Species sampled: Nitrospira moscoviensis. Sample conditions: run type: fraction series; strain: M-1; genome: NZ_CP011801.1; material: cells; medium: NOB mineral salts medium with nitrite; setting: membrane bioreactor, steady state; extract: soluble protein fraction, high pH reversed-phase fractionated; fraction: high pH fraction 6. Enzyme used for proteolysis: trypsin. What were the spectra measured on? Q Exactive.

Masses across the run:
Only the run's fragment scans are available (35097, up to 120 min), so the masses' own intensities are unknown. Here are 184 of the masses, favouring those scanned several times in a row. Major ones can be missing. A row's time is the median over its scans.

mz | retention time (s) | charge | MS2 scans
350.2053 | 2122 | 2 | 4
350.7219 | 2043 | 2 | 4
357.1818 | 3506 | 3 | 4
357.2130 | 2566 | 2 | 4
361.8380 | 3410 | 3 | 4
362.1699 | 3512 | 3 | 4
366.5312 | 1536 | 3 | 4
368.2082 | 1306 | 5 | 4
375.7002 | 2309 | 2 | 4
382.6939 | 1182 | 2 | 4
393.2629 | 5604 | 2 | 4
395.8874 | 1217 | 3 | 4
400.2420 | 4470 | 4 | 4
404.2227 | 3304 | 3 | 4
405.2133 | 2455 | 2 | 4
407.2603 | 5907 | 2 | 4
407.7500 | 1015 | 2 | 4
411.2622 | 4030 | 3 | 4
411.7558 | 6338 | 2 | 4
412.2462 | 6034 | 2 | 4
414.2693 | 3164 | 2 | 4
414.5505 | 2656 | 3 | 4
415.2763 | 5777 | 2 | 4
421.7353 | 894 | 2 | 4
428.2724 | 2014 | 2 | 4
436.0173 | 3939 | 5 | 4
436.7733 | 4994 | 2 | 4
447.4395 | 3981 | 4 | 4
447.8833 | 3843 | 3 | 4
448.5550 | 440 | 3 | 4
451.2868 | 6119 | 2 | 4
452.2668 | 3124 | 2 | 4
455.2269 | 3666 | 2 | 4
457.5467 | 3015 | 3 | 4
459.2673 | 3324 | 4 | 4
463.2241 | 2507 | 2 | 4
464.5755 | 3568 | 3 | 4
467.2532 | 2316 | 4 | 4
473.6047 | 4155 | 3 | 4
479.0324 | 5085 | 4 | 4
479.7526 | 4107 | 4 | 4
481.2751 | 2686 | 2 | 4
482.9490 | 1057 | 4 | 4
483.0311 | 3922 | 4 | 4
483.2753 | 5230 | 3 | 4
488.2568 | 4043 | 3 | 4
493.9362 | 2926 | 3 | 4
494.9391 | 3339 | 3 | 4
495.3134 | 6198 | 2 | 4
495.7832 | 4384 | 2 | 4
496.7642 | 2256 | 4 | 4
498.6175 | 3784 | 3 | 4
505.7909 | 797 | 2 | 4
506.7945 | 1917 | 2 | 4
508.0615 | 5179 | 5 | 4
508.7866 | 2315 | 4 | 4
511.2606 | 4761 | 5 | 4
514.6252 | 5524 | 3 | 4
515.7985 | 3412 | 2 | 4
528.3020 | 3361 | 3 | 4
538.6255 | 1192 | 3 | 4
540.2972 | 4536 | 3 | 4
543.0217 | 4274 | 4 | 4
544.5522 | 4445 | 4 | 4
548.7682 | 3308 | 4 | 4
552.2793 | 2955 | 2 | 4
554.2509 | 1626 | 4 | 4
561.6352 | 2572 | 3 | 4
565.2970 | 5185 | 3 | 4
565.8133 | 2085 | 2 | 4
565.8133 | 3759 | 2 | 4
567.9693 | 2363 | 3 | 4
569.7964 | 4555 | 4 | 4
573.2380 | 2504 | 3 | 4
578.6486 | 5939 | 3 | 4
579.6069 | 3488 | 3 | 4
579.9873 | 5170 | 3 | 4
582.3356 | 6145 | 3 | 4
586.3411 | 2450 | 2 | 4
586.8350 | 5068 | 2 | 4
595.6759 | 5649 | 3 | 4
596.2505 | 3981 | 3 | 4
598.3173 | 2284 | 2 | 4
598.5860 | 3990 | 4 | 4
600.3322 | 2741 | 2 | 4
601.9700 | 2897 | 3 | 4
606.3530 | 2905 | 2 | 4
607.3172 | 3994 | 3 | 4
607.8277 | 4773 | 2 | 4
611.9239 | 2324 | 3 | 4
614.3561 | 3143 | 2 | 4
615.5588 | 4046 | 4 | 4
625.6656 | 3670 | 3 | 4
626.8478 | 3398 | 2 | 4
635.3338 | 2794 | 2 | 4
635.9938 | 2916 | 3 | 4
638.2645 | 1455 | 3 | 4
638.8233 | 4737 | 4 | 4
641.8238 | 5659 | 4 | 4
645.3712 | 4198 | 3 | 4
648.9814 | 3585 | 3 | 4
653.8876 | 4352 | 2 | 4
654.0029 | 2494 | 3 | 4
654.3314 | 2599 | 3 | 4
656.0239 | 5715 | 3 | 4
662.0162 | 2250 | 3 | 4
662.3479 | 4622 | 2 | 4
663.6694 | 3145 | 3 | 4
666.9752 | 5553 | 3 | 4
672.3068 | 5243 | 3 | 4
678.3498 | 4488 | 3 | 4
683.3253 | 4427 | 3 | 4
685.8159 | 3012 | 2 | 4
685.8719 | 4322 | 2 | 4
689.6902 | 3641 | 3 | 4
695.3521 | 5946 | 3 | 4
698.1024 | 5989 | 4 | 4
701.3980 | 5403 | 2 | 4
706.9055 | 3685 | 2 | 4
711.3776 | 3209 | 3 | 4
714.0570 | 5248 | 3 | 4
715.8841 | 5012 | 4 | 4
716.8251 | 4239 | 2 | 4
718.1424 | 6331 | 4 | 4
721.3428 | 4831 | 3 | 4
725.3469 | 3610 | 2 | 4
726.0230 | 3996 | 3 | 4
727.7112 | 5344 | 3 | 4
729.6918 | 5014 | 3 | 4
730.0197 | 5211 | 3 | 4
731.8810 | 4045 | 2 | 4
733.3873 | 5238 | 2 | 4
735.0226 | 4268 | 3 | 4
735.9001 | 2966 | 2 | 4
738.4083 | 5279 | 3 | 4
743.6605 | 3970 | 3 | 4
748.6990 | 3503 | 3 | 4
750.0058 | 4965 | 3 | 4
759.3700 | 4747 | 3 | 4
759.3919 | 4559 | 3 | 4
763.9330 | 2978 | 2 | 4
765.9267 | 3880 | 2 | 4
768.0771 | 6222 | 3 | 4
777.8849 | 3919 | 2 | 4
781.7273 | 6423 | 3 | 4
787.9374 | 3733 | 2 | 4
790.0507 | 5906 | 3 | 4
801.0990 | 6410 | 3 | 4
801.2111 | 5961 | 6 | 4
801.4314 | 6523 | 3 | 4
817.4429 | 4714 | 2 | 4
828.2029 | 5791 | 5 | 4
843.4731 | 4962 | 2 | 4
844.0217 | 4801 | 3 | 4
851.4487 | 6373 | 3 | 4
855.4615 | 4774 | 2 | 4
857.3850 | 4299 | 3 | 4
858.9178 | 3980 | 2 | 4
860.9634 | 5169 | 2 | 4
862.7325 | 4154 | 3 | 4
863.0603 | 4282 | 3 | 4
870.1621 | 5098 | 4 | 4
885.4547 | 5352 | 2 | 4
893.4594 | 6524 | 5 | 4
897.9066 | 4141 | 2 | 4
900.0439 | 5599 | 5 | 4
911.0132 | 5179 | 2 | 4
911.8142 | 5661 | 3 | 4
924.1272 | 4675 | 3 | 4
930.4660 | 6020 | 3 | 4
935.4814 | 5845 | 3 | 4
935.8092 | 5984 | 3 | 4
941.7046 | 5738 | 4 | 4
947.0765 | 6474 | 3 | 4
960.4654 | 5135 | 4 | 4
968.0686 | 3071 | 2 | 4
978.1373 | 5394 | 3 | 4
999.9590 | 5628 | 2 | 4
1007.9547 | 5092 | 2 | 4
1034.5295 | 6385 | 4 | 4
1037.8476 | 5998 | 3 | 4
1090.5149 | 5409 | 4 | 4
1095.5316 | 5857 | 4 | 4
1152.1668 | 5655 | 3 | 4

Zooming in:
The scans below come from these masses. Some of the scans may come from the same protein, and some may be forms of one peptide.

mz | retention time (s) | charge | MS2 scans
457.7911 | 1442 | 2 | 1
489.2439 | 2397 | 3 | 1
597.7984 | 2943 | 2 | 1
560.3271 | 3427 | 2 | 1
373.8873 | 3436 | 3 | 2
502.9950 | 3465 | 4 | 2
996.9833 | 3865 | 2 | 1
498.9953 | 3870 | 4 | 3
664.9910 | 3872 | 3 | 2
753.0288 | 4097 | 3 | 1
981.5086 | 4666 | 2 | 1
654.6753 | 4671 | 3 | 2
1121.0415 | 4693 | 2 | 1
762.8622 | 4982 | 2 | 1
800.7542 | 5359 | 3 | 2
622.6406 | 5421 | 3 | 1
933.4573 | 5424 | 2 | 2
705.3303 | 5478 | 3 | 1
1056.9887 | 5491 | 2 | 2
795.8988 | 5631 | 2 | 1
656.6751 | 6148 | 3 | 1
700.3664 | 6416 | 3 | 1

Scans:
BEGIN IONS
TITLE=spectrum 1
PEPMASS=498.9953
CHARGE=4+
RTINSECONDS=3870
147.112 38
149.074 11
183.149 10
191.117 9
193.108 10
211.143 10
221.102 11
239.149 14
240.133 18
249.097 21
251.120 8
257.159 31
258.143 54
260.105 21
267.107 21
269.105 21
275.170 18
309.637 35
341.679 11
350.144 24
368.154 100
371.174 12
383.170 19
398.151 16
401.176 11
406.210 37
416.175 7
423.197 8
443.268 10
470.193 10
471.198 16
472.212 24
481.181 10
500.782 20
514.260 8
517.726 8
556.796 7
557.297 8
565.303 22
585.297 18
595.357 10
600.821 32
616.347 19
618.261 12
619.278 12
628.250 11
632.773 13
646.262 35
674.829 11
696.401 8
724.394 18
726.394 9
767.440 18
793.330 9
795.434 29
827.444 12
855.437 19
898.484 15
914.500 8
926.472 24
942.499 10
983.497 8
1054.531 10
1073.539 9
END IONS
Suggested sequence: TEHMFFAEDRIPIMQK
How sure: very strong, 99%
Protein: Pyruvate, phosphate dikinase (ppdK, A0A0K2GF53)
Peak identities: 147.112 y1 +K, 275.170 y2 +Q, 406.210 y3 +M, 616.347 y5 +PI, 443.268 y7 2+ +RI, 500.782 y8 2+ +D, 565.303 y9 2+ +E, 600.821 y10 2+ +A, 368.154 b3 +TEH, 646.262 b5 +MF, 793.330 b6 +F, 632.773 b10 2+, 257.159 y2-H2O, 258.143 y2-NH3, 350.144 b3-H2O, 481.181 b4-H2O, 628.250 b5-H2O, 183.149 int IP-CO, 211.143 int IP, 249.097 int EH-H2O, 260.105 int MQ, 267.107 int EH, 269.105 int HM, 401.176 int EDR, 416.175 int HMF, 472.212 int AEDR, 514.260 int EDRI

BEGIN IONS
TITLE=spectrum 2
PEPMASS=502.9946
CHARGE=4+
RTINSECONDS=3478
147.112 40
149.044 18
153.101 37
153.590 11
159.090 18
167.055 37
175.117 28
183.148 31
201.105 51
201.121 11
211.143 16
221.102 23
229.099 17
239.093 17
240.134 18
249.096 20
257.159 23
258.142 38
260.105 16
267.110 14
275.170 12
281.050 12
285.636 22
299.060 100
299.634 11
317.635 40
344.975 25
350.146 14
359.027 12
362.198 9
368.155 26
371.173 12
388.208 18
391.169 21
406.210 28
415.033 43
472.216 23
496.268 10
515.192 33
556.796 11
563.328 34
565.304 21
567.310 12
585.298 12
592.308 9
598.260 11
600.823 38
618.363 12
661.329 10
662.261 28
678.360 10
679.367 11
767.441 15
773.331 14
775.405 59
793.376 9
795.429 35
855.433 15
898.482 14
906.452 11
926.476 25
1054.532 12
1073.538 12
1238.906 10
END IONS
Relative to scan 1, the neutral mass is about 16.00 Da heavier. Recurring here: scan 1's b3, y1, y2, y3, y9 2+ and y10 2+. Moved by the same mass: that scan's b5 to 662.261.
Suggested sequence: TEHM(+15.99)FFAEDRIPIMQK
How sure: very strong, 99%
Protein: Pyruvate, phosphate dikinase (ppdK, A0A0K2GF53)
Peak identities: 147.112 y1 +K, 275.170 y2 +Q, 406.210 y3 +M, 565.304 y9 2+, 600.823 y10 2+ +A, 368.155 b3 +TEH, 515.192 b4 +M(+15.99), 662.261 b5 +F, 257.159 y2-H2O, 258.142 y2-NH3, 556.796 y9-NH3 2+, 592.308 y10-NH3 2+, 350.146 b3-H2O, 249.096 b4-H2O 2+, 598.260 b5-CH4SO, 793.376 b13-H2O 2+, 472.216 int AEDR

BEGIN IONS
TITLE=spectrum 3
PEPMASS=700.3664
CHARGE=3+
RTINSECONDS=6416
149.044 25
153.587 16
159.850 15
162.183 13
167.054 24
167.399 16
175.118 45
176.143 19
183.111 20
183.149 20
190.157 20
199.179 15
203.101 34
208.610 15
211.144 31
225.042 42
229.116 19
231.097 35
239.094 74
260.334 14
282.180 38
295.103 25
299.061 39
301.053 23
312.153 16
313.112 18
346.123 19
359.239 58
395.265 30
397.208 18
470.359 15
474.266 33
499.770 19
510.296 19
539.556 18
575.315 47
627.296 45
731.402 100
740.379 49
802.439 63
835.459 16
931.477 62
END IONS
Suggested sequence: TEDPLAILSEVEAGVTDALR
How sure: very strong, 99%
Protein: UDP-N-acetylmuramoyl-L-alanyl-D-glutamate--2,6-diaminopimelate ligase (murE, A0A0K2G7X0)
Peak identities: 175.118 y1 +R, 359.239 y3 +AL, 474.266 y4 +D, 575.315 y5 +T, 731.402 y7 +GV, 802.439 y8 +A, 931.477 y9 +E, 231.097 b2 +TE, 346.123 b3 +D, 627.296 b6 +PLA, 740.379 b7 +I, 835.459 b8-H2O, 203.101 a2, 183.149 int PL-CO, 211.144 int PL, 229.116 int EV, 282.180 int PLA, 395.265 int PLAI, 397.208 int DPLA

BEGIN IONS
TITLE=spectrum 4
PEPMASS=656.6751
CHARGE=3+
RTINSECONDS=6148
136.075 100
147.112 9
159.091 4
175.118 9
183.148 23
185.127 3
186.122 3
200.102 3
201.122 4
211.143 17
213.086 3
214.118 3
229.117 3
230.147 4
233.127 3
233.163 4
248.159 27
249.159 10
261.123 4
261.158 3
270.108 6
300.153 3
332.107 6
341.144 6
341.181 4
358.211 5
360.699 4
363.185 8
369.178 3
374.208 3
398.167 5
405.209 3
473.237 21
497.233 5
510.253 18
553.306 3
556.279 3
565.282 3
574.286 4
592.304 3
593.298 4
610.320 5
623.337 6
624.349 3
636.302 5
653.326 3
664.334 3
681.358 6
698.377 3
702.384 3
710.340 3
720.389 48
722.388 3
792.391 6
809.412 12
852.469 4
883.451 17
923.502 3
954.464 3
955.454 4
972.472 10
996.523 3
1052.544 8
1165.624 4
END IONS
Suggested sequence: VGPDQLAQYLYPIFDTK
How sure: very strong, 99%
Protein: Pyruvate, phosphate dikinase (ppdK, A0A0K2GF53)
Peak identities: 147.112 y1 +K, 248.159 y2 +T, 363.185 y3 +D, 510.253 y4 +F, 623.337 y5 +I, 720.389 y6 +P, 360.699 y6 2+, 883.451 y7 +Y, 369.178 b4, 497.233 b5 +Q, 610.320 b6 +L, 681.358 b7 +A, 809.412 b8 +Q, 972.472 b9 +Y, 230.147 y2-H2O, 702.384 y6-H2O, 592.304 b6-H2O, 792.391 b8-NH3, 954.464 b9-H2O, 955.454 b9-NH3, 341.181 a4, 183.148 int PI-CO, 185.127 int LA, 200.102 int AQ, 211.143 int PI, 213.086 int PD, 233.127 int YP-CO, 233.163 int IF-CO, 261.123 int YP, 261.158 int IF, 270.108 int GPD, 341.144 int PDQ, 358.211 int PIF, 374.208 int LYP, 398.167 int GPDQ, 405.209 int QYL, 473.237 int PIFD, 574.286 int PIFDT, 653.326 int PDQLAQ, 136.075 imm Y

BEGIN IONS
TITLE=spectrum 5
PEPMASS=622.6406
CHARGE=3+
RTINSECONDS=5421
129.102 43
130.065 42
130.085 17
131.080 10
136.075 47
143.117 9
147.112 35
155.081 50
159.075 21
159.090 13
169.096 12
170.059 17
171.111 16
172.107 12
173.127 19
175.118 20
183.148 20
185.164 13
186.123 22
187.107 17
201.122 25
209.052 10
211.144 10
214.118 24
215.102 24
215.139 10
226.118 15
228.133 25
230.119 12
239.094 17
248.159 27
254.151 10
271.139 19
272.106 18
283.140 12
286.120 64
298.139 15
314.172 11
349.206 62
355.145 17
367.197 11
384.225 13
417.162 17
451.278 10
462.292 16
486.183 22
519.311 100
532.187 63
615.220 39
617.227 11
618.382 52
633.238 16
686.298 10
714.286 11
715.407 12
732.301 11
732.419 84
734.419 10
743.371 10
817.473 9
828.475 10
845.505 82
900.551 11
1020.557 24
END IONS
Suggested sequence: ASMPGMMDTVLNVGLTTK
How sure: very strong, 99%
Protein: Pyruvate, phosphate dikinase (ppdK, A0A0K2GF53)
Peak identities: 147.112 y1 +K, 248.159 y2 +T, 349.206 y3 +T, 462.292 y4 +L, 519.311 y5 +G, 618.382 y6 +V, 732.419 y7 +N, 845.505 y8 +L, 159.075 b2 +AS, 129.102 y1-H2O, 130.085 y1-NH3, 828.475 y8-NH3, 272.106 b3-H2O, 131.080 a2, 271.139 int NVG, 286.120 int MPG, 384.225 int LNVG, 417.162 int MPGM, 532.187 int PGMMD, 633.238 int PGMMDT

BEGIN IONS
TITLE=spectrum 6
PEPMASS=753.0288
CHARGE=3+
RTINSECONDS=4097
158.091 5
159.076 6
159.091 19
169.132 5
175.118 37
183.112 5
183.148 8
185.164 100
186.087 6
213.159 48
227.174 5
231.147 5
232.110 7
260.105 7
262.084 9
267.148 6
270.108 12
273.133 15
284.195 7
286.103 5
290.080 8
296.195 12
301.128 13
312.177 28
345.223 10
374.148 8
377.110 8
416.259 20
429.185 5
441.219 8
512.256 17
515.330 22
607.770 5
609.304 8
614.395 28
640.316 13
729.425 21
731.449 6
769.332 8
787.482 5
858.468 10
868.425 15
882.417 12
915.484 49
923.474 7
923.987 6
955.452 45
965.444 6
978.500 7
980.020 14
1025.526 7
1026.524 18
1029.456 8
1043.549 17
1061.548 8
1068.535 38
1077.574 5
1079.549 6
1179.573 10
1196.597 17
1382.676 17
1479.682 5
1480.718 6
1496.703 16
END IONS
Suggested sequence: KFFGEC(+57.02)LM(+15.99)NAQGEDVVAGIR
How sure: very strong, 99%
Protein: Pyruvate, phosphate dikinase (ppdK, A0A0K2GF53)
Peak identities: 175.118 y1 +R, 345.223 y3 +GI, 416.259 y4 +A, 515.330 y5 +V, 614.395 y6 +V, 729.425 y7 +D, 858.468 y8 +E, 915.484 y9 +G, 1043.549 y10 +Q, 609.304 b5, 769.332 b6 +C(+57.02), 882.417 b7 +L, 1029.456 b8 +M(+15.99), 607.770 b10 2+ +NA, 158.091 y1-NH3, 1025.526 y10-H2O, 1026.524 y10-NH3
Likely interfering peptide: LVASEC(+57.02)VNWQLSDLQAEHR, 3+, precursor 752.36. Ions: 213.159 b2, 284.195 b3, 312.177 y2, 441.219 y3, 512.256 y4, 640.316 y5, 868.425 y7, 955.452 y8, 1068.535 y9, 1196.597 y10, 1382.676 y11

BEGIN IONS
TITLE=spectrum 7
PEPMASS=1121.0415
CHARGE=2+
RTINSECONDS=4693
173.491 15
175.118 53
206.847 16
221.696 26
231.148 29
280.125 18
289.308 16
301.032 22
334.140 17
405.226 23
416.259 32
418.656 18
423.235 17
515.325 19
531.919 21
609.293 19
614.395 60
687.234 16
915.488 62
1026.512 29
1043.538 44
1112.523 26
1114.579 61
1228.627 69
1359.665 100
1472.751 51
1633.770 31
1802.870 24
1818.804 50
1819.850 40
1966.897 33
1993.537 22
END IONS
Compared with scan 6, the neutral mass is about 16.00 Da lighter. The peaks in common include scan 6's b5, y1, y4, y5, y6, y9 and y10.
Suggested sequence: KFFGEC(+57.02)LMNAQGEDVVAGIR
How sure: very strong, 99%
Protein: Pyruvate, phosphate dikinase (ppdK, A0A0K2GF53)
Peak identities: 175.118 y1 +R, 416.259 y4 +AGI, 515.325 y5 +V, 614.395 y6 +V, 915.488 y9 +GED, 1043.538 y10 +Q, 1114.579 y11 +A, 1228.627 y12 +N, 1359.665 y13 +M, 1472.751 y14 +L, 1818.804 y17 +GEC(+57.02), 423.235 b3 +KFF, 609.293 b5 +GE, 1026.512 y10-NH3, 405.226 b3-H2O, 1112.523 parent-NH3 2+, 334.140 int FGE

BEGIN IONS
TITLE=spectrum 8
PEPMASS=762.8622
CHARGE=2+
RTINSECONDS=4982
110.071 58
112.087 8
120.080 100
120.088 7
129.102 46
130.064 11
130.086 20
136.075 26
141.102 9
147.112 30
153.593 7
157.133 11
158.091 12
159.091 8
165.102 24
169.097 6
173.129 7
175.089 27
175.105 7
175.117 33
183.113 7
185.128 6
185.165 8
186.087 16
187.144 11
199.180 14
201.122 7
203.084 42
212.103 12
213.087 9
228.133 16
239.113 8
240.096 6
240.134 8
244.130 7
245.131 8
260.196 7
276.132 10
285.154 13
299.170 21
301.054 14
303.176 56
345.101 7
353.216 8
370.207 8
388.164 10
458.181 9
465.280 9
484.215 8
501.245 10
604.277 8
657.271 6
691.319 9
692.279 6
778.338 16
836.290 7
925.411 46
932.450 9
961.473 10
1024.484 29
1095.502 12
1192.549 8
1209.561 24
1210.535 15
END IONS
Suggested sequence: MAINAVFSSWN(+0.98)GAR
How sure: very strong, 99%
Protein: Pyruvate, phosphate dikinase (ppdK, A0A0K2GF53)
Peak identities: 175.117 y1 +R, 303.176 y3 +GA, 604.277 y5 +WN(+0.98), 691.319 y6 +S, 778.338 y7 +S, 925.411 y8 +F, 1024.484 y9 +V, 1095.502 y10 +A, 1209.561 y11 +N, 203.084 b2 +MA, 501.245 b5 +INA, 158.091 y1-NH3, 1192.549 y11-NH3, 484.215 b5-NH3, 175.089 a2, 157.133 int AI-CO, 185.128 int AI, 186.087 int NA, 228.133 int IN, 285.154 int NAV, 299.170 int AIN, 370.207 int AINA, 112.087 imm R-NH3, 120.080 imm F, 159.091 imm W

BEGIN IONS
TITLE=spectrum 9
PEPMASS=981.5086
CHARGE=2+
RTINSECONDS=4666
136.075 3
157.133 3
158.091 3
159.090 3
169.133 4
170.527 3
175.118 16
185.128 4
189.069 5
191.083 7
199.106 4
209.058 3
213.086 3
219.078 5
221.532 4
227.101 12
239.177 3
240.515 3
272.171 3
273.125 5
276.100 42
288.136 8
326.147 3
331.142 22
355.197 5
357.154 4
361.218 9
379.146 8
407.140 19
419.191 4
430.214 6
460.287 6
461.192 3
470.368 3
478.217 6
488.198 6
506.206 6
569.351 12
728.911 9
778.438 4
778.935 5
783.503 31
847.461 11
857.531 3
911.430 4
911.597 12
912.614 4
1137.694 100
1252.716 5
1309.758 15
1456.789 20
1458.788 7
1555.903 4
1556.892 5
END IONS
Suggested sequence: SMGMVFGDPEKPLLVSVR
How sure: very strong, 99%
Protein: Pyruvate, phosphate dikinase (ppdK, A0A0K2GF53)
Peak identities: 175.118 y1 +R, 361.218 y3 +SV, 460.287 y4 +V, 783.503 y7 +PLL, 911.597 y8 +K, 1137.694 y10 +PE, 569.351 y10 2+, 1252.716 y11 +D, 1309.758 y12 +G, 1456.789 y13 +F, 728.911 y13 2+, 1555.903 y14 +V, 778.438 y14 2+, 219.078 b2 +SM, 276.100 b3 +G, 407.140 b4 +M, 506.206 b5 +V, 158.091 y1-NH3, 488.198 b5-H2O, 191.083 a2, 379.146 a4, 189.069 int MG, 199.106 int PE-CO, 213.086 int DP, 227.101 int PE, 288.136 int GMV, 355.197 int PEK, 419.191 int VFGD, 778.935 y14 2+ isotope

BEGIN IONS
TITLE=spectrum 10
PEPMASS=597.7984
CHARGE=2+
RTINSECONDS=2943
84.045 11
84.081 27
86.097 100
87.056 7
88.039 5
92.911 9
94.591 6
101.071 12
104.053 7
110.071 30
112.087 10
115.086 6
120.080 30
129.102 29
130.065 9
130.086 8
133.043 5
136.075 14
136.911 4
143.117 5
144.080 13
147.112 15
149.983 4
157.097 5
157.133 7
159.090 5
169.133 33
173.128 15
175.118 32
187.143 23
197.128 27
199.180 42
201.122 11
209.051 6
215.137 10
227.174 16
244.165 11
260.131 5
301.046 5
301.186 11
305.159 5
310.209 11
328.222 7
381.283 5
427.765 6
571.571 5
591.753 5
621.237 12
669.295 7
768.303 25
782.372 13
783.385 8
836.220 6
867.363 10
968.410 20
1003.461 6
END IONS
Suggested sequence: IITVFGC(+57.02)GGDR
How sure: very strong, 99%
Protein: UDP-N-acetylmuramoyl-L-alanyl-D-glutamate--2,6-diaminopimelate ligase (murE, A0A0K2G7X0)
Peak identities: 175.118 y1 +R, 621.237 y6, 768.303 y7 +F, 867.363 y8 +V, 968.410 y9 +T, 227.174 b2 +II, 328.222 b3 +T, 310.209 b3-H2O, 199.180 a2, 86.097 imm L/I, 88.039 imm D, 112.087 imm R-NH3, 120.080 imm F, 133.043 imm C(cam)

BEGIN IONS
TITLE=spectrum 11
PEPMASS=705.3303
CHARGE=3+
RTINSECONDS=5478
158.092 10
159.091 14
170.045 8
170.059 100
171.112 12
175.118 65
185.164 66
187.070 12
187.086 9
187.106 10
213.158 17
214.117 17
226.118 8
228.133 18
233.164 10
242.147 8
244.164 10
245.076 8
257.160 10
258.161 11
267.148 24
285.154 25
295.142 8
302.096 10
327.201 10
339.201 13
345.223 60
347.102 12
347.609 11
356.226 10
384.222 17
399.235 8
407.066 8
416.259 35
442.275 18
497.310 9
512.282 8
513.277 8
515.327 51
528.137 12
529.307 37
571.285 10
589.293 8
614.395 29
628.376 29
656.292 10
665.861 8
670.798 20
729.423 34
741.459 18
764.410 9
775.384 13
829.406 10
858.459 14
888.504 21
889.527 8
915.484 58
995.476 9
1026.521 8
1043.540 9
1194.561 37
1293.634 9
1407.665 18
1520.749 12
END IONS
Suggested sequence: FFGEC(+57.02)LMNAQGEDVVAGIR isolated at M+1
How sure: very strong, 98%
Protein: Pyruvate, phosphate dikinase (ppdK, A0A0K2GF53)
Peak identities: 175.118 y1 +R, 345.223 y3 +GI, 416.259 y4 +A, 515.327 y5 +V, 614.395 y6 +V, 729.423 y7 +D, 858.459 y8 +E, 915.484 y9 +G, 1043.540 y10 +Q, 295.142 b2 +FF, 158.092 y1-NH3, 399.235 y4-NH3, 1026.521 y10-NH3, 267.148 a2, 228.133 int VAG, 242.147 int AGI, 302.096 int GED, 327.201 int VVAG, 347.102 int GEC(+57.02)

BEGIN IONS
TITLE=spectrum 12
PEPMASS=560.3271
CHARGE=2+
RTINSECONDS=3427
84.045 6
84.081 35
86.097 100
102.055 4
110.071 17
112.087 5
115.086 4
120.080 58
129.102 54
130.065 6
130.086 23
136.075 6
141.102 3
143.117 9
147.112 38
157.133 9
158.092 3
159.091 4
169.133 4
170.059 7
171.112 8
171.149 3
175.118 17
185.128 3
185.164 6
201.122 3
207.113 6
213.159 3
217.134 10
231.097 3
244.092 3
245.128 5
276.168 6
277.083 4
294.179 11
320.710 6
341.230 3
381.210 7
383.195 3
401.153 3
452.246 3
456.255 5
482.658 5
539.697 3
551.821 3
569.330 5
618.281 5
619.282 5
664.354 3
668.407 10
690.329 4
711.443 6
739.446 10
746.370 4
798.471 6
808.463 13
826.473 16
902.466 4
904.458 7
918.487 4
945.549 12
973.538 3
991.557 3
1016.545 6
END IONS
Suggested sequence: ALRDLVASFK
How sure: very strong, 99%
Protein: Pyruvate, phosphate dikinase (ppdK, A0A0K2GF53)
Peak identities: 147.112 y1 +K, 294.179 y2 +F, 381.210 y3 +S, 452.246 y4 +A, 276.168 y5 2+ +V, 185.128 b2 +AL, 341.230 b3 +R, 456.255 b4 +D, 569.330 b5 +L, 668.407 b6 +V, 739.446 b7 +A, 826.473 b8 +S, 973.538 b9 +F, 129.102 y1-H2O, 130.086 y1-NH3, 918.487 y8-NH3, 808.463 b8-H2O, 157.133 a2, 711.443 a7, 945.549 a9, 551.821 parent-NH3 2+, 143.117 int VA-CO, 171.112 int VA, 185.164 int LV-CO, 213.159 int LV, 84.081 imm K-NH3, 86.097 imm L/I, 112.087 imm R-NH3, 120.080 imm F

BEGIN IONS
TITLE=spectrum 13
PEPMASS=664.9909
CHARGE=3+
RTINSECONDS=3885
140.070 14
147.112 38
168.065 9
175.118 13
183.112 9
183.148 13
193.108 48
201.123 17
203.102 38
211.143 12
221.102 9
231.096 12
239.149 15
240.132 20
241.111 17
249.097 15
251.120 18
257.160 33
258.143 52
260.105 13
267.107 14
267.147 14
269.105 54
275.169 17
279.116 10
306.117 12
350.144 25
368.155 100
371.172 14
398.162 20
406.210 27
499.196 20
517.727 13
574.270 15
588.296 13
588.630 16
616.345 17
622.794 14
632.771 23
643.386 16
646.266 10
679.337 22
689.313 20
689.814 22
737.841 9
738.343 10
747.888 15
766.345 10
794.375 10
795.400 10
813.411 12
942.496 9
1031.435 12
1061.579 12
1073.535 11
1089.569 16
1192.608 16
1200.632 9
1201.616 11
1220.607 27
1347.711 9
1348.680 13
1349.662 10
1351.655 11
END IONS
Same neutral mass as scan 1, in a different charge state and at about the same time. Shared peaks include that scan's b3, b5, b10 2+, y1, y2, y3 and y5.
Suggested sequence: TEHMFFAEDRIPIMQK
How sure: very strong, 99%
Protein: Pyruvate, phosphate dikinase (ppdK, A0A0K2GF53)
Peak identities: 147.112 y1 +K, 275.169 y2 +Q, 406.210 y3 +M, 616.345 y5 +PI, 1200.632 y10, 1347.711 y11 +F, 747.888 y12 2+ +F, 813.411 y13 2+ +M, 588.296 y14 3+ +H, 231.096 b2 +TE, 368.155 b3 +H, 499.196 b4 +M, 646.266 b5 +F, 632.771 b10 2+, 689.313 b11 2+ +I, 737.841 b12 2+ +P, 794.375 b13 2+ +I, 257.160 y2-H2O, 258.143 y2-NH3, 350.144 b3-H2O, 203.102 a2, 588.630 y14 3+ isotope, 689.814 b11 2+ isotope, 738.343 b12 2+ isotope

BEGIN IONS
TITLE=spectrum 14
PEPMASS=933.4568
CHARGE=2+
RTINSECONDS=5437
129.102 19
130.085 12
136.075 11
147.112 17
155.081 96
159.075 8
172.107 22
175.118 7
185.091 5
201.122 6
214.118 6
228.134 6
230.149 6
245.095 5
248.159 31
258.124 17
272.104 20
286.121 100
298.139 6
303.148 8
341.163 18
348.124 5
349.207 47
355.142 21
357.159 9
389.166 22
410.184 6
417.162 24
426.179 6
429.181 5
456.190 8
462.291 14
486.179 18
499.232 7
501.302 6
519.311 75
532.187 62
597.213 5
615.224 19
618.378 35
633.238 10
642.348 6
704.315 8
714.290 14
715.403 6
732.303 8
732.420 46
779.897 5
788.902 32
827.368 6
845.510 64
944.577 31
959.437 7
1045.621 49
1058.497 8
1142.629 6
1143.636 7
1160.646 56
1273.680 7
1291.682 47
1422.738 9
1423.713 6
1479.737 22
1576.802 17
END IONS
The same neutral mass as scan 5, in a different charge state and at about the same time. Recurring here: scan 5's y1, y2, y3, y4, y5, y6, y7 and y8.
Suggested sequence: ASMPGMMDTVLNVGLTTK
How sure: very strong, 99%
Protein: Pyruvate, phosphate dikinase (ppdK, A0A0K2GF53)
Peak identities: 147.112 y1 +K, 248.159 y2 +T, 349.207 y3 +T, 462.291 y4 +L, 519.311 y5 +G, 618.378 y6 +V, 732.420 y7 +N, 845.510 y8 +L, 944.577 y9 +V, 1045.621 y10 +T, 1160.646 y11 +D, 1291.682 y12 +M, 1422.738 y13 +M, 1479.737 y14 +G, 1576.802 y15 +P, 788.902 y15 2+, 159.075 b2 +AS, 129.102 y1-H2O, 130.085 y1-NH3, 230.149 y2-H2O, 501.302 y5-H2O, 715.403 y7-NH3, 1142.629 y11-H2O, 1273.680 y12-H2O, 779.897 y15-H2O 2+, 272.104 b3-H2O, 426.179 b5-H2O, 155.081 int PG, 201.122 int TV, 214.118 int NV, 228.134 int LN, 286.121 int MPG, 417.162 int MPGM, 532.187 int PGMMD, 633.238 int PGMMDT, 1143.636 y11-H2O isotope

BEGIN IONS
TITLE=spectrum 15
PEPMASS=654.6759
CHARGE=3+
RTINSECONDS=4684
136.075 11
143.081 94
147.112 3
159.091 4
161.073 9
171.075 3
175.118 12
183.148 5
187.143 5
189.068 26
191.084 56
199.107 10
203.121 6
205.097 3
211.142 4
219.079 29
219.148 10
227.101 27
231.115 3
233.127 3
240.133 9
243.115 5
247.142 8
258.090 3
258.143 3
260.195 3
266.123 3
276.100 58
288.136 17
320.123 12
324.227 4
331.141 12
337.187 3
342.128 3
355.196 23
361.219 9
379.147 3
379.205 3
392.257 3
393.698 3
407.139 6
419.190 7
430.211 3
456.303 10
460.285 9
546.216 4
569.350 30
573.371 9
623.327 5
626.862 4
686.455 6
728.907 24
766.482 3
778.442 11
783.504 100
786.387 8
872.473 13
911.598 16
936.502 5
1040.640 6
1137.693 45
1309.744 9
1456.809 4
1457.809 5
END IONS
The same neutral mass as scan 9, in a different charge state and at about the same time. Recurring here: that scan's y7, y8, y10, y10 2+, y12, y13, y13 2+ and y14 2+.
Suggested sequence: SMGMVFGDPEKPLLVSVR
How sure: very strong, 99%
Protein: Pyruvate, phosphate dikinase (ppdK, A0A0K2GF53)
Peak identities: 175.118 y1 +R, 361.219 y3 +SV, 460.285 y4 +V, 573.371 y5 +L, 686.455 y6 +L, 783.504 y7 +P, 392.257 y7 2+, 911.598 y8 +K, 456.303 y8 2+, 1040.640 y9 +E, 1137.693 y10 +P, 569.350 y10 2+, 626.862 y11 2+ +D, 1309.744 y12 +G, 1456.809 y13 +F, 728.907 y13 2+, 778.442 y14 2+ +V, 872.473 y16 2+ +GM, 219.079 b2 +SM, 276.100 b3 +G, 407.139 b4 +M, 766.482 y7-NH3, 258.090 b3-H2O, 191.084 a2, 379.147 a4, 161.073 int MG-CO, 183.148 int PL-CO, 189.068 int MG, 199.107 int PE-CO, 203.121 int MV-CO, 205.097 int FG, 211.142 int PL, 219.148 int VF-CO, 227.101 int PE, 231.115 int MV, 240.133 int EK-H2O, 247.142 int VF, 258.143 int EK, 288.136 int GMV, 320.123 int FGD, 324.227 int PLL, 337.187 int PEK-H2O, 342.128 int DPE, 355.196 int PEK, 419.190 int VFGD, 1457.809 y13 isotope
Likely interfering peptide: AHGIPFYVAAPYSTIDLK, 3+, precursor 655.01. Ions: 147.112 y1, 260.195 y2, 266.123 b3, 379.205 b4, 623.327 b6, 786.387 b7, 936.502 y8

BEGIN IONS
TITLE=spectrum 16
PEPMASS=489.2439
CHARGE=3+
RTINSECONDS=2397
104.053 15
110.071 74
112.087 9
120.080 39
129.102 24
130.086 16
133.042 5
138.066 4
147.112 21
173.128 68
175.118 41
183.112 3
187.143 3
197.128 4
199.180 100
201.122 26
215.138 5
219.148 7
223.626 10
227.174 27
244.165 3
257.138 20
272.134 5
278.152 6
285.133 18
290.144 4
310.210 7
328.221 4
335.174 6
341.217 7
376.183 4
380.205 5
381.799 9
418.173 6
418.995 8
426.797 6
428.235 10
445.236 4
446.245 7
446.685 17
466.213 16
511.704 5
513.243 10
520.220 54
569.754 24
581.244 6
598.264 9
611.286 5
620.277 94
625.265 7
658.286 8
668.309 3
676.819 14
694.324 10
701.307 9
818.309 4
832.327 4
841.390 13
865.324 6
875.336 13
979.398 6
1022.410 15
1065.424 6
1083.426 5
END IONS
Relative to scan 10, this peptide measures about 271.13 Da heavier. The peaks in common include that scan's b2, b3 and y1.
Suggested sequence: IITVFGC(+57.02)GGDRDR
How sure: very strong, 99%
Protein: UDP-N-acetylmuramoyl-L-alanyl-D-glutamate--2,6-diaminopimelate ligase (murE, A0A0K2G7X0)
Peak identities: 175.118 y1 +R, 290.144 y2 +D, 446.245 y3 +R, 223.626 y3 2+, 418.173 y7 2+, 446.685 y8 2+ +G, 520.220 y9 2+ +F, 569.754 y10 2+ +V, 620.277 y11 2+ +T, 676.819 y12 2+ +I, 227.174 b2 +II, 328.221 b3 +T, 272.134 y2-H2O, 428.235 y3-H2O, 658.286 y6-NH3, 818.309 y7-NH3, 875.336 y8-NH3, 1022.410 y9-NH3, 511.704 y9-NH3 2+, 668.309 y12-NH3 2+, 310.210 b3-H2O, 199.180 a2, 173.128 int TV-CO, 183.112 int TV-H2O, 187.143 int IT-CO, 197.128 int IT-H2O, 201.122 int TV, 215.138 int IT, 112.087 imm R-NH3, 120.080 imm F, 133.042 imm C(cam)

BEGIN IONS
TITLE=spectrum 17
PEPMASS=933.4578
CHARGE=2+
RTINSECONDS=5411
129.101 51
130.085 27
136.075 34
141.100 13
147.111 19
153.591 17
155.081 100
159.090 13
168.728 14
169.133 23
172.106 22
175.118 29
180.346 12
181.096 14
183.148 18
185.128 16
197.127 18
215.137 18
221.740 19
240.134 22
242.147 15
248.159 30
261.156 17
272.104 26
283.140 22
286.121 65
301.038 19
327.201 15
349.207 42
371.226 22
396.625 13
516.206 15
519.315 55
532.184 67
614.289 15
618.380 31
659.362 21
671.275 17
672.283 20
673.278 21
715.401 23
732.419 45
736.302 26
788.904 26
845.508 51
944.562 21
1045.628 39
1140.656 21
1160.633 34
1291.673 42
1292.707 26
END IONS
Same neutral mass as scan 5, at another charge and at about the same time. Shared peaks include scan 5's y1, y2, y3, y5, y6, y7 and y8.
Suggested sequence: ASMPGMMDTVLNVGLTTK
How sure: very strong, 99%
Protein: Pyruvate, phosphate dikinase (ppdK, A0A0K2GF53)
Peak identities: 147.111 y1 +K, 248.159 y2 +T, 349.207 y3 +T, 519.315 y5 +GL, 618.380 y6 +V, 732.419 y7 +N, 845.508 y8 +L, 944.562 y9 +V, 1045.628 y10 +T, 1160.633 y11 +D, 1291.673 y12 +M, 788.904 y15 2+ +PGM, 129.101 y1-H2O, 130.085 y1-NH3, 715.401 y7-NH3, 272.104 b3-H2O, 286.121 int MPG, 327.201 int VLN, 371.226 int VGLT, 532.184 int PGMMD

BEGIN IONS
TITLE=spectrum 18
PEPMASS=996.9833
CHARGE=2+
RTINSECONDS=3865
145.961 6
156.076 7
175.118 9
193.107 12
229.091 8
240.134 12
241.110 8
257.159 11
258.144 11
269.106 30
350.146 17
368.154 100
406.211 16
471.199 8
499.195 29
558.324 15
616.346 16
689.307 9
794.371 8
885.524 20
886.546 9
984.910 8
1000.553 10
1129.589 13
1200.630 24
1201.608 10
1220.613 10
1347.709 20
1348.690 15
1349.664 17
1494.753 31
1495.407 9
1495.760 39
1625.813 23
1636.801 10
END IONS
Same neutral mass as scan 1, at another charge and at about the same time. Shared peaks include that scan's b3, y3 and y5.
Suggested sequence: TEHMFFAEDRIPIMQK
How sure: very strong, 99%
Protein: Pyruvate, phosphate dikinase (ppdK, A0A0K2GF53)
Peak identities: 406.211 y3 +MQK, 616.346 y5 +PI, 885.524 y7 +RI, 1000.553 y8 +D, 1129.589 y9 +E, 1200.630 y10 +A, 1347.709 y11 +F, 1494.753 y12 +F, 1625.813 y13 +M, 368.154 b3 +TEH, 499.195 b4 +M, 689.307 b11 2+, 794.371 b13 2+ +PI, 257.159 y2-H2O, 258.144 y2-NH3, 350.146 b3-H2O, 471.199 a4, 241.110 int HM-CO, 269.106 int HM, 1495.760 y12 isotope

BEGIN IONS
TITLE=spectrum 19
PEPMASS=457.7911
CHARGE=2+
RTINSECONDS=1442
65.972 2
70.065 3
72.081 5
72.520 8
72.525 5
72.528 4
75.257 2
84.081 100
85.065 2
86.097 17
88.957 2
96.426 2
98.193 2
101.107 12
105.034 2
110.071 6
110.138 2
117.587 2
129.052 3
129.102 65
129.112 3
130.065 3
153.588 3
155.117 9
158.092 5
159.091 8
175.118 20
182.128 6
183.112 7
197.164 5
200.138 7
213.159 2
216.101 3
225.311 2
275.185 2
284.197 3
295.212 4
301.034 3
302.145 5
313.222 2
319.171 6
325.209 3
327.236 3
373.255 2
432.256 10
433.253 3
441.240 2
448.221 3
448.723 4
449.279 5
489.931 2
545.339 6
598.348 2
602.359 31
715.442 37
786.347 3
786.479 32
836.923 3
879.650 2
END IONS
Suggested sequence: KALGLLGSR
How sure: very strong, 99%
Protein: UDP-N-acetylmuramoyl-L-alanyl-D-glutamate--2,6-diaminopimelate ligase (murE, A0A0K2G7X0)
Peak identities: 175.118 y1 +R, 319.171 y3 +GS, 432.256 y4 +L, 545.339 y5 +L, 602.359 y6 +G, 715.442 y7 +L, 786.479 y8 +A, 200.138 b2 +KA, 313.222 b3 +L, 158.092 y1-NH3, 302.145 y3-NH3, 182.128 b2-H2O, 183.112 b2-NH3, 295.212 b3-H2O, 101.107 a1, 449.279 parent-NH3 2+, 284.197 int LGL, 84.081 imm K-NH3, 86.097 imm L/I, 129.112 imm R

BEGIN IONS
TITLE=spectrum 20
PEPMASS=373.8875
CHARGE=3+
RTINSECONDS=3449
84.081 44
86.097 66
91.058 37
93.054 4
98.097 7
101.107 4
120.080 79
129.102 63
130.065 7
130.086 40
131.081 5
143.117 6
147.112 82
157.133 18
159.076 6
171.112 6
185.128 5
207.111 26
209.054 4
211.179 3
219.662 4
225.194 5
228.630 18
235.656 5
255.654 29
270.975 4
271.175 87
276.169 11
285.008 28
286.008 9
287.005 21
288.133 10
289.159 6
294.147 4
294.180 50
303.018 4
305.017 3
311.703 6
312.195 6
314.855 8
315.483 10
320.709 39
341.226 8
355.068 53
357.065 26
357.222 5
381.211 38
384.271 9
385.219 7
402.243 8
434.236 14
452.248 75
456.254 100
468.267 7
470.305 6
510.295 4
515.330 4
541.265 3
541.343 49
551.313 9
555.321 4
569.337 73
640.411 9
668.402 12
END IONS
The same neutral mass as scan 12, in a different charge state and at about the same time. Shared peaks include scan 12's b3, b4, b5, b6, y1, y2, y3 and y4.
Suggested sequence: ALRDLVASFK
How sure: very strong, 99%
Protein: Pyruvate, phosphate dikinase (ppdK, A0A0K2GF53)
Peak identities: 147.112 y1 +K, 294.180 y2 +F, 381.211 y3 +S, 452.248 y4 +A, 551.313 y5 +V, 468.267 y8 2+ +RDL, 185.128 b2 +AL, 341.226 b3 +R, 456.254 b4 +D, 228.630 b4 2+, 569.337 b5 +L, 668.402 b6 +V, 129.102 y1-H2O, 130.086 y1-NH3, 434.236 y4-H2O, 276.169 b5-H2O 2+, 157.133 a2, 541.343 a5, 640.411 a6, 131.081 int AS-CO, 143.117 int VA-CO, 159.076 int AS, 171.112 int VA, 385.219 int LRD, 84.081 imm K-NH3, 86.097 imm L/I, 101.107 imm K, 120.080 imm F

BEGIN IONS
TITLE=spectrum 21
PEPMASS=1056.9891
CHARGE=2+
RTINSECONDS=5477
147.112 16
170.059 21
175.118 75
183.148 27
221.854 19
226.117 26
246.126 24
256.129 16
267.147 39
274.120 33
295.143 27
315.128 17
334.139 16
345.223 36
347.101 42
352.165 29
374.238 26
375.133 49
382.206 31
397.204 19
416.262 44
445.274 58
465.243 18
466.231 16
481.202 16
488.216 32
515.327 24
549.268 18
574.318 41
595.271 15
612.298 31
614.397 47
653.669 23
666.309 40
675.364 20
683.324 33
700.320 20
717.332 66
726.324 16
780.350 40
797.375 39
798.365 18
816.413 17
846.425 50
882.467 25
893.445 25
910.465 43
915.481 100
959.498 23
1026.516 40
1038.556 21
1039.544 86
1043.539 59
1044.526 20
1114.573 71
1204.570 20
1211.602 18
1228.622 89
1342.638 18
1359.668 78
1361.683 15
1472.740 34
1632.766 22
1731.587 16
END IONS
Compared with scan 7, the neutral mass is about 128.10 Da lighter. Shared peaks include that scan's y5, y6, y9, y10, y11, y12, y13 and y14.
Suggested sequence: FFGEC(+57.02)LMNAQGEDVVAGIR
How sure: very strong, 99%
Protein: Pyruvate, phosphate dikinase (ppdK, A0A0K2GF53)
Peak identities: 175.118 y1 +R, 345.223 y3 +GI, 416.262 y4 +A, 515.327 y5 +V, 614.397 y6 +V, 915.481 y9 +GED, 1043.539 y10 +Q, 1114.573 y11 +A, 1228.622 y12 +N, 1359.668 y13 +M, 1472.740 y14 +L, 1632.766 y15 +C(+57.02), 295.143 b2 +FF, 352.165 b3 +G, 481.202 b4 +E, 1026.516 y10-NH3, 1211.602 y12-NH3, 1342.638 y13-NH3, 267.147 a2, 246.126 int C(+57.02)L-CO, 274.120 int C(+57.02)L, 315.128 int QGE, 334.139 int FGE, 347.101 int GEC(+57.02)
Likely interfering peptide: DVC(+57.02)LIPVSAHGTNPASAAMAGMTVVPVAC(+57.02)DR, 3+, precursor 1056.51. Ions: 375.133 b3, 488.216 b4, 717.332 y6, 1204.570 y11

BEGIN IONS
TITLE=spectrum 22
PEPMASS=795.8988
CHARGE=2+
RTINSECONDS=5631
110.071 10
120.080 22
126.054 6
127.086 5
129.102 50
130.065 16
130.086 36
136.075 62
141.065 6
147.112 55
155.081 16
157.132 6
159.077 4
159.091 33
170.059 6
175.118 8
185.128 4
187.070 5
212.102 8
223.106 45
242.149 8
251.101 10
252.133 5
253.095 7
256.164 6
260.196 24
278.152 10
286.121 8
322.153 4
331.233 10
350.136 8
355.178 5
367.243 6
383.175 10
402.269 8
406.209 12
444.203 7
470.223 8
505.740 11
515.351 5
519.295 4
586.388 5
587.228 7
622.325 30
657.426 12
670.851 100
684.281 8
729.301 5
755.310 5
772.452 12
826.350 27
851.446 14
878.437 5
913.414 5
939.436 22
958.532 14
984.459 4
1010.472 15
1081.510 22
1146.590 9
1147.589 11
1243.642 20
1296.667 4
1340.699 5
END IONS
Suggested sequence: SYPPGMWDAALAALK
How sure: very strong, 99%
Protein: Pyruvate, phosphate dikinase (ppdK, A0A0K2GF53)
Peak identities: 147.112 y1 +K, 260.196 y2 +L, 331.233 y3 +A, 402.269 y4 +A, 515.351 y5 +L, 586.388 y6 +A, 657.426 y7 +A, 772.452 y8 +D, 958.532 y9 +W, 1146.590 y11 +GM, 1243.642 y12 +P, 622.325 y12 2+, 1340.699 y13 +P, 670.851 y13 2+, 251.101 b2 +SY, 129.102 y1-H2O, 130.086 y1-NH3, 223.106 a2, 127.086 int PG-CO, 155.081 int PG, 157.132 int AL-CO, 159.077 int DA-CO, 185.128 int AL, 187.070 int DA, 252.133 int PPG, 256.164 int AAL, 286.121 int PGM, 383.175 int PPGM, 587.228 int PGMWD, 684.281 int PPGMWD, 136.075 imm Y, 159.091 imm W, 1147.589 y11 isotope

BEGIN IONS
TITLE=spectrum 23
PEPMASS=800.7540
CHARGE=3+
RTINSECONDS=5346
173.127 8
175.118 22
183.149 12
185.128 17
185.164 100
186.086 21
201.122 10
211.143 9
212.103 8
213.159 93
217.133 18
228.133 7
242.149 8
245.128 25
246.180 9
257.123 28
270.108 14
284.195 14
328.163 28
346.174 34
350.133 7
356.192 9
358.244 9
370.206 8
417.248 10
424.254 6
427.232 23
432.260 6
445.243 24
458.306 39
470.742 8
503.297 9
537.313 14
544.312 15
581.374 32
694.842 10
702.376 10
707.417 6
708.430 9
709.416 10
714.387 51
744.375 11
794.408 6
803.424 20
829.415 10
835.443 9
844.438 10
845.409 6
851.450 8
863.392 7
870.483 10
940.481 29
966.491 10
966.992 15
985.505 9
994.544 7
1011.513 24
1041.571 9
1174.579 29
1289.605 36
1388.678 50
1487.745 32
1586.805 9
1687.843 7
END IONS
Suggested sequence: VLAGQPFTVVVDYAHTEDALVR
How sure: very strong, 99%
Protein: UDP-N-acetylmuramoyl-L-alanyl-D-glutamate--2,6-diaminopimelate ligase (murE, A0A0K2G7X0)
Peak identities: 175.118 y1 +R, 458.306 y4 +ALV, 702.376 y6 +ED, 803.424 y7 +T, 940.481 y8 +H, 470.742 y8 2+, 1011.513 y9 +A, 1174.579 y10 +Y, 1289.605 y11 +D, 1388.678 y12 +V, 694.842 y12 2+, 1487.745 y13 +V, 744.375 y13 2+, 1586.805 y14 +V, 1687.843 y15 +T, 844.438 y15 2+, 966.491 y17 2+ +PF, 213.159 b2 +VL, 284.195 b3 +A, 185.164 a2, 173.127 int TV-CO, 185.128 int LA, 186.086 int GQ, 201.122 int TV, 217.133 int PF-CO, 242.149 int LAG, 245.128 int PF, 257.123 int AGQ, 328.163 int PFT-H2O, 346.174 int PFT, 350.133 int DYA, 370.206 int LAGQ, 445.243 int PFTV, 544.312 int PFTVV, 966.992 y17 2+ isotope

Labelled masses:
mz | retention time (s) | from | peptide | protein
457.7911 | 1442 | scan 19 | KALGLLGSR | murE
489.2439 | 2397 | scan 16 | IITVFGC(+57.02)GGDRDR | murE
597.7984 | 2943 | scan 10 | IITVFGC(+57.02)GGDR | murE
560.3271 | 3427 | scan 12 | ALRDLVASFK | ppdK
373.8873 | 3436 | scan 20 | ALRDLVASFK | ppdK
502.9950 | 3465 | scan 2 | TEHM(+15.99)FFAEDRIPIMQK | ppdK
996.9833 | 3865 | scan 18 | TEHMFFAEDRIPIMQK | ppdK
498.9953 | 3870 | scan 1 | TEHMFFAEDRIPIMQK | ppdK
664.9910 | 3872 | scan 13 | TEHMFFAEDRIPIMQK | ppdK
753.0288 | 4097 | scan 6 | KFFGEC(+57.02)LM(+15.99)NAQGEDVVAGIR | ppdK
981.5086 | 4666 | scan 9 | SMGMVFGDPEKPLLVSVR | ppdK
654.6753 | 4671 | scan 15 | SMGMVFGDPEKPLLVSVR | ppdK
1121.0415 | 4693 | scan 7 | KFFGEC(+57.02)LMNAQGEDVVAGIR | ppdK
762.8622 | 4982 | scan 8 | MAINAVFSSWN(+0.98)GAR | ppdK
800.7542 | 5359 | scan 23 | VLAGQPFTVVVDYAHTEDALVR | murE
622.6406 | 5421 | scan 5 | ASMPGMMDTVLNVGLTTK | ppdK
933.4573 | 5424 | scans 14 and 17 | ASMPGMMDTVLNVGLTTK | ppdK
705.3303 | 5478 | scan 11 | FFGEC(+57.02)LMNAQGEDVVAGIR isolated at M+1 | ppdK
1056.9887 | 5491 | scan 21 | FFGEC(+57.02)LMNAQGEDVVAGIR | ppdK
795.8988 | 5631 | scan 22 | SYPPGMWDAALAALK | ppdK
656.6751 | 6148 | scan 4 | VGPDQLAQYLYPIFDTK | ppdK
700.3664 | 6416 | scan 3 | TEDPLAILSEVEAGVTDALR | murE

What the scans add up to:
- Scans 1, 2, 4, 5, 6, 7, 8, 9, 11, 12, 13, 14, 15, 17, 18, 20, 21 and 22: 9 peptides of Pyruvate, phosphate dikinase (ppdK, A0A0K2GF53). These scans cover residues 61-75, 80-97, 102-119, 180-189, 210-223, 271-290, 372-388 and 580-595 of its 935 residues.
- Scans 3, 10, 16, 19 and 23: 5 peptides of UDP-N-acetylmuramoyl-L-alanyl-D-glutamate--2,6-diaminopimelate ligase (murE, A0A0K2G7X0). These scans cover residues 89-97, 342-363, 376-388 and 414-433 of its 500 residues.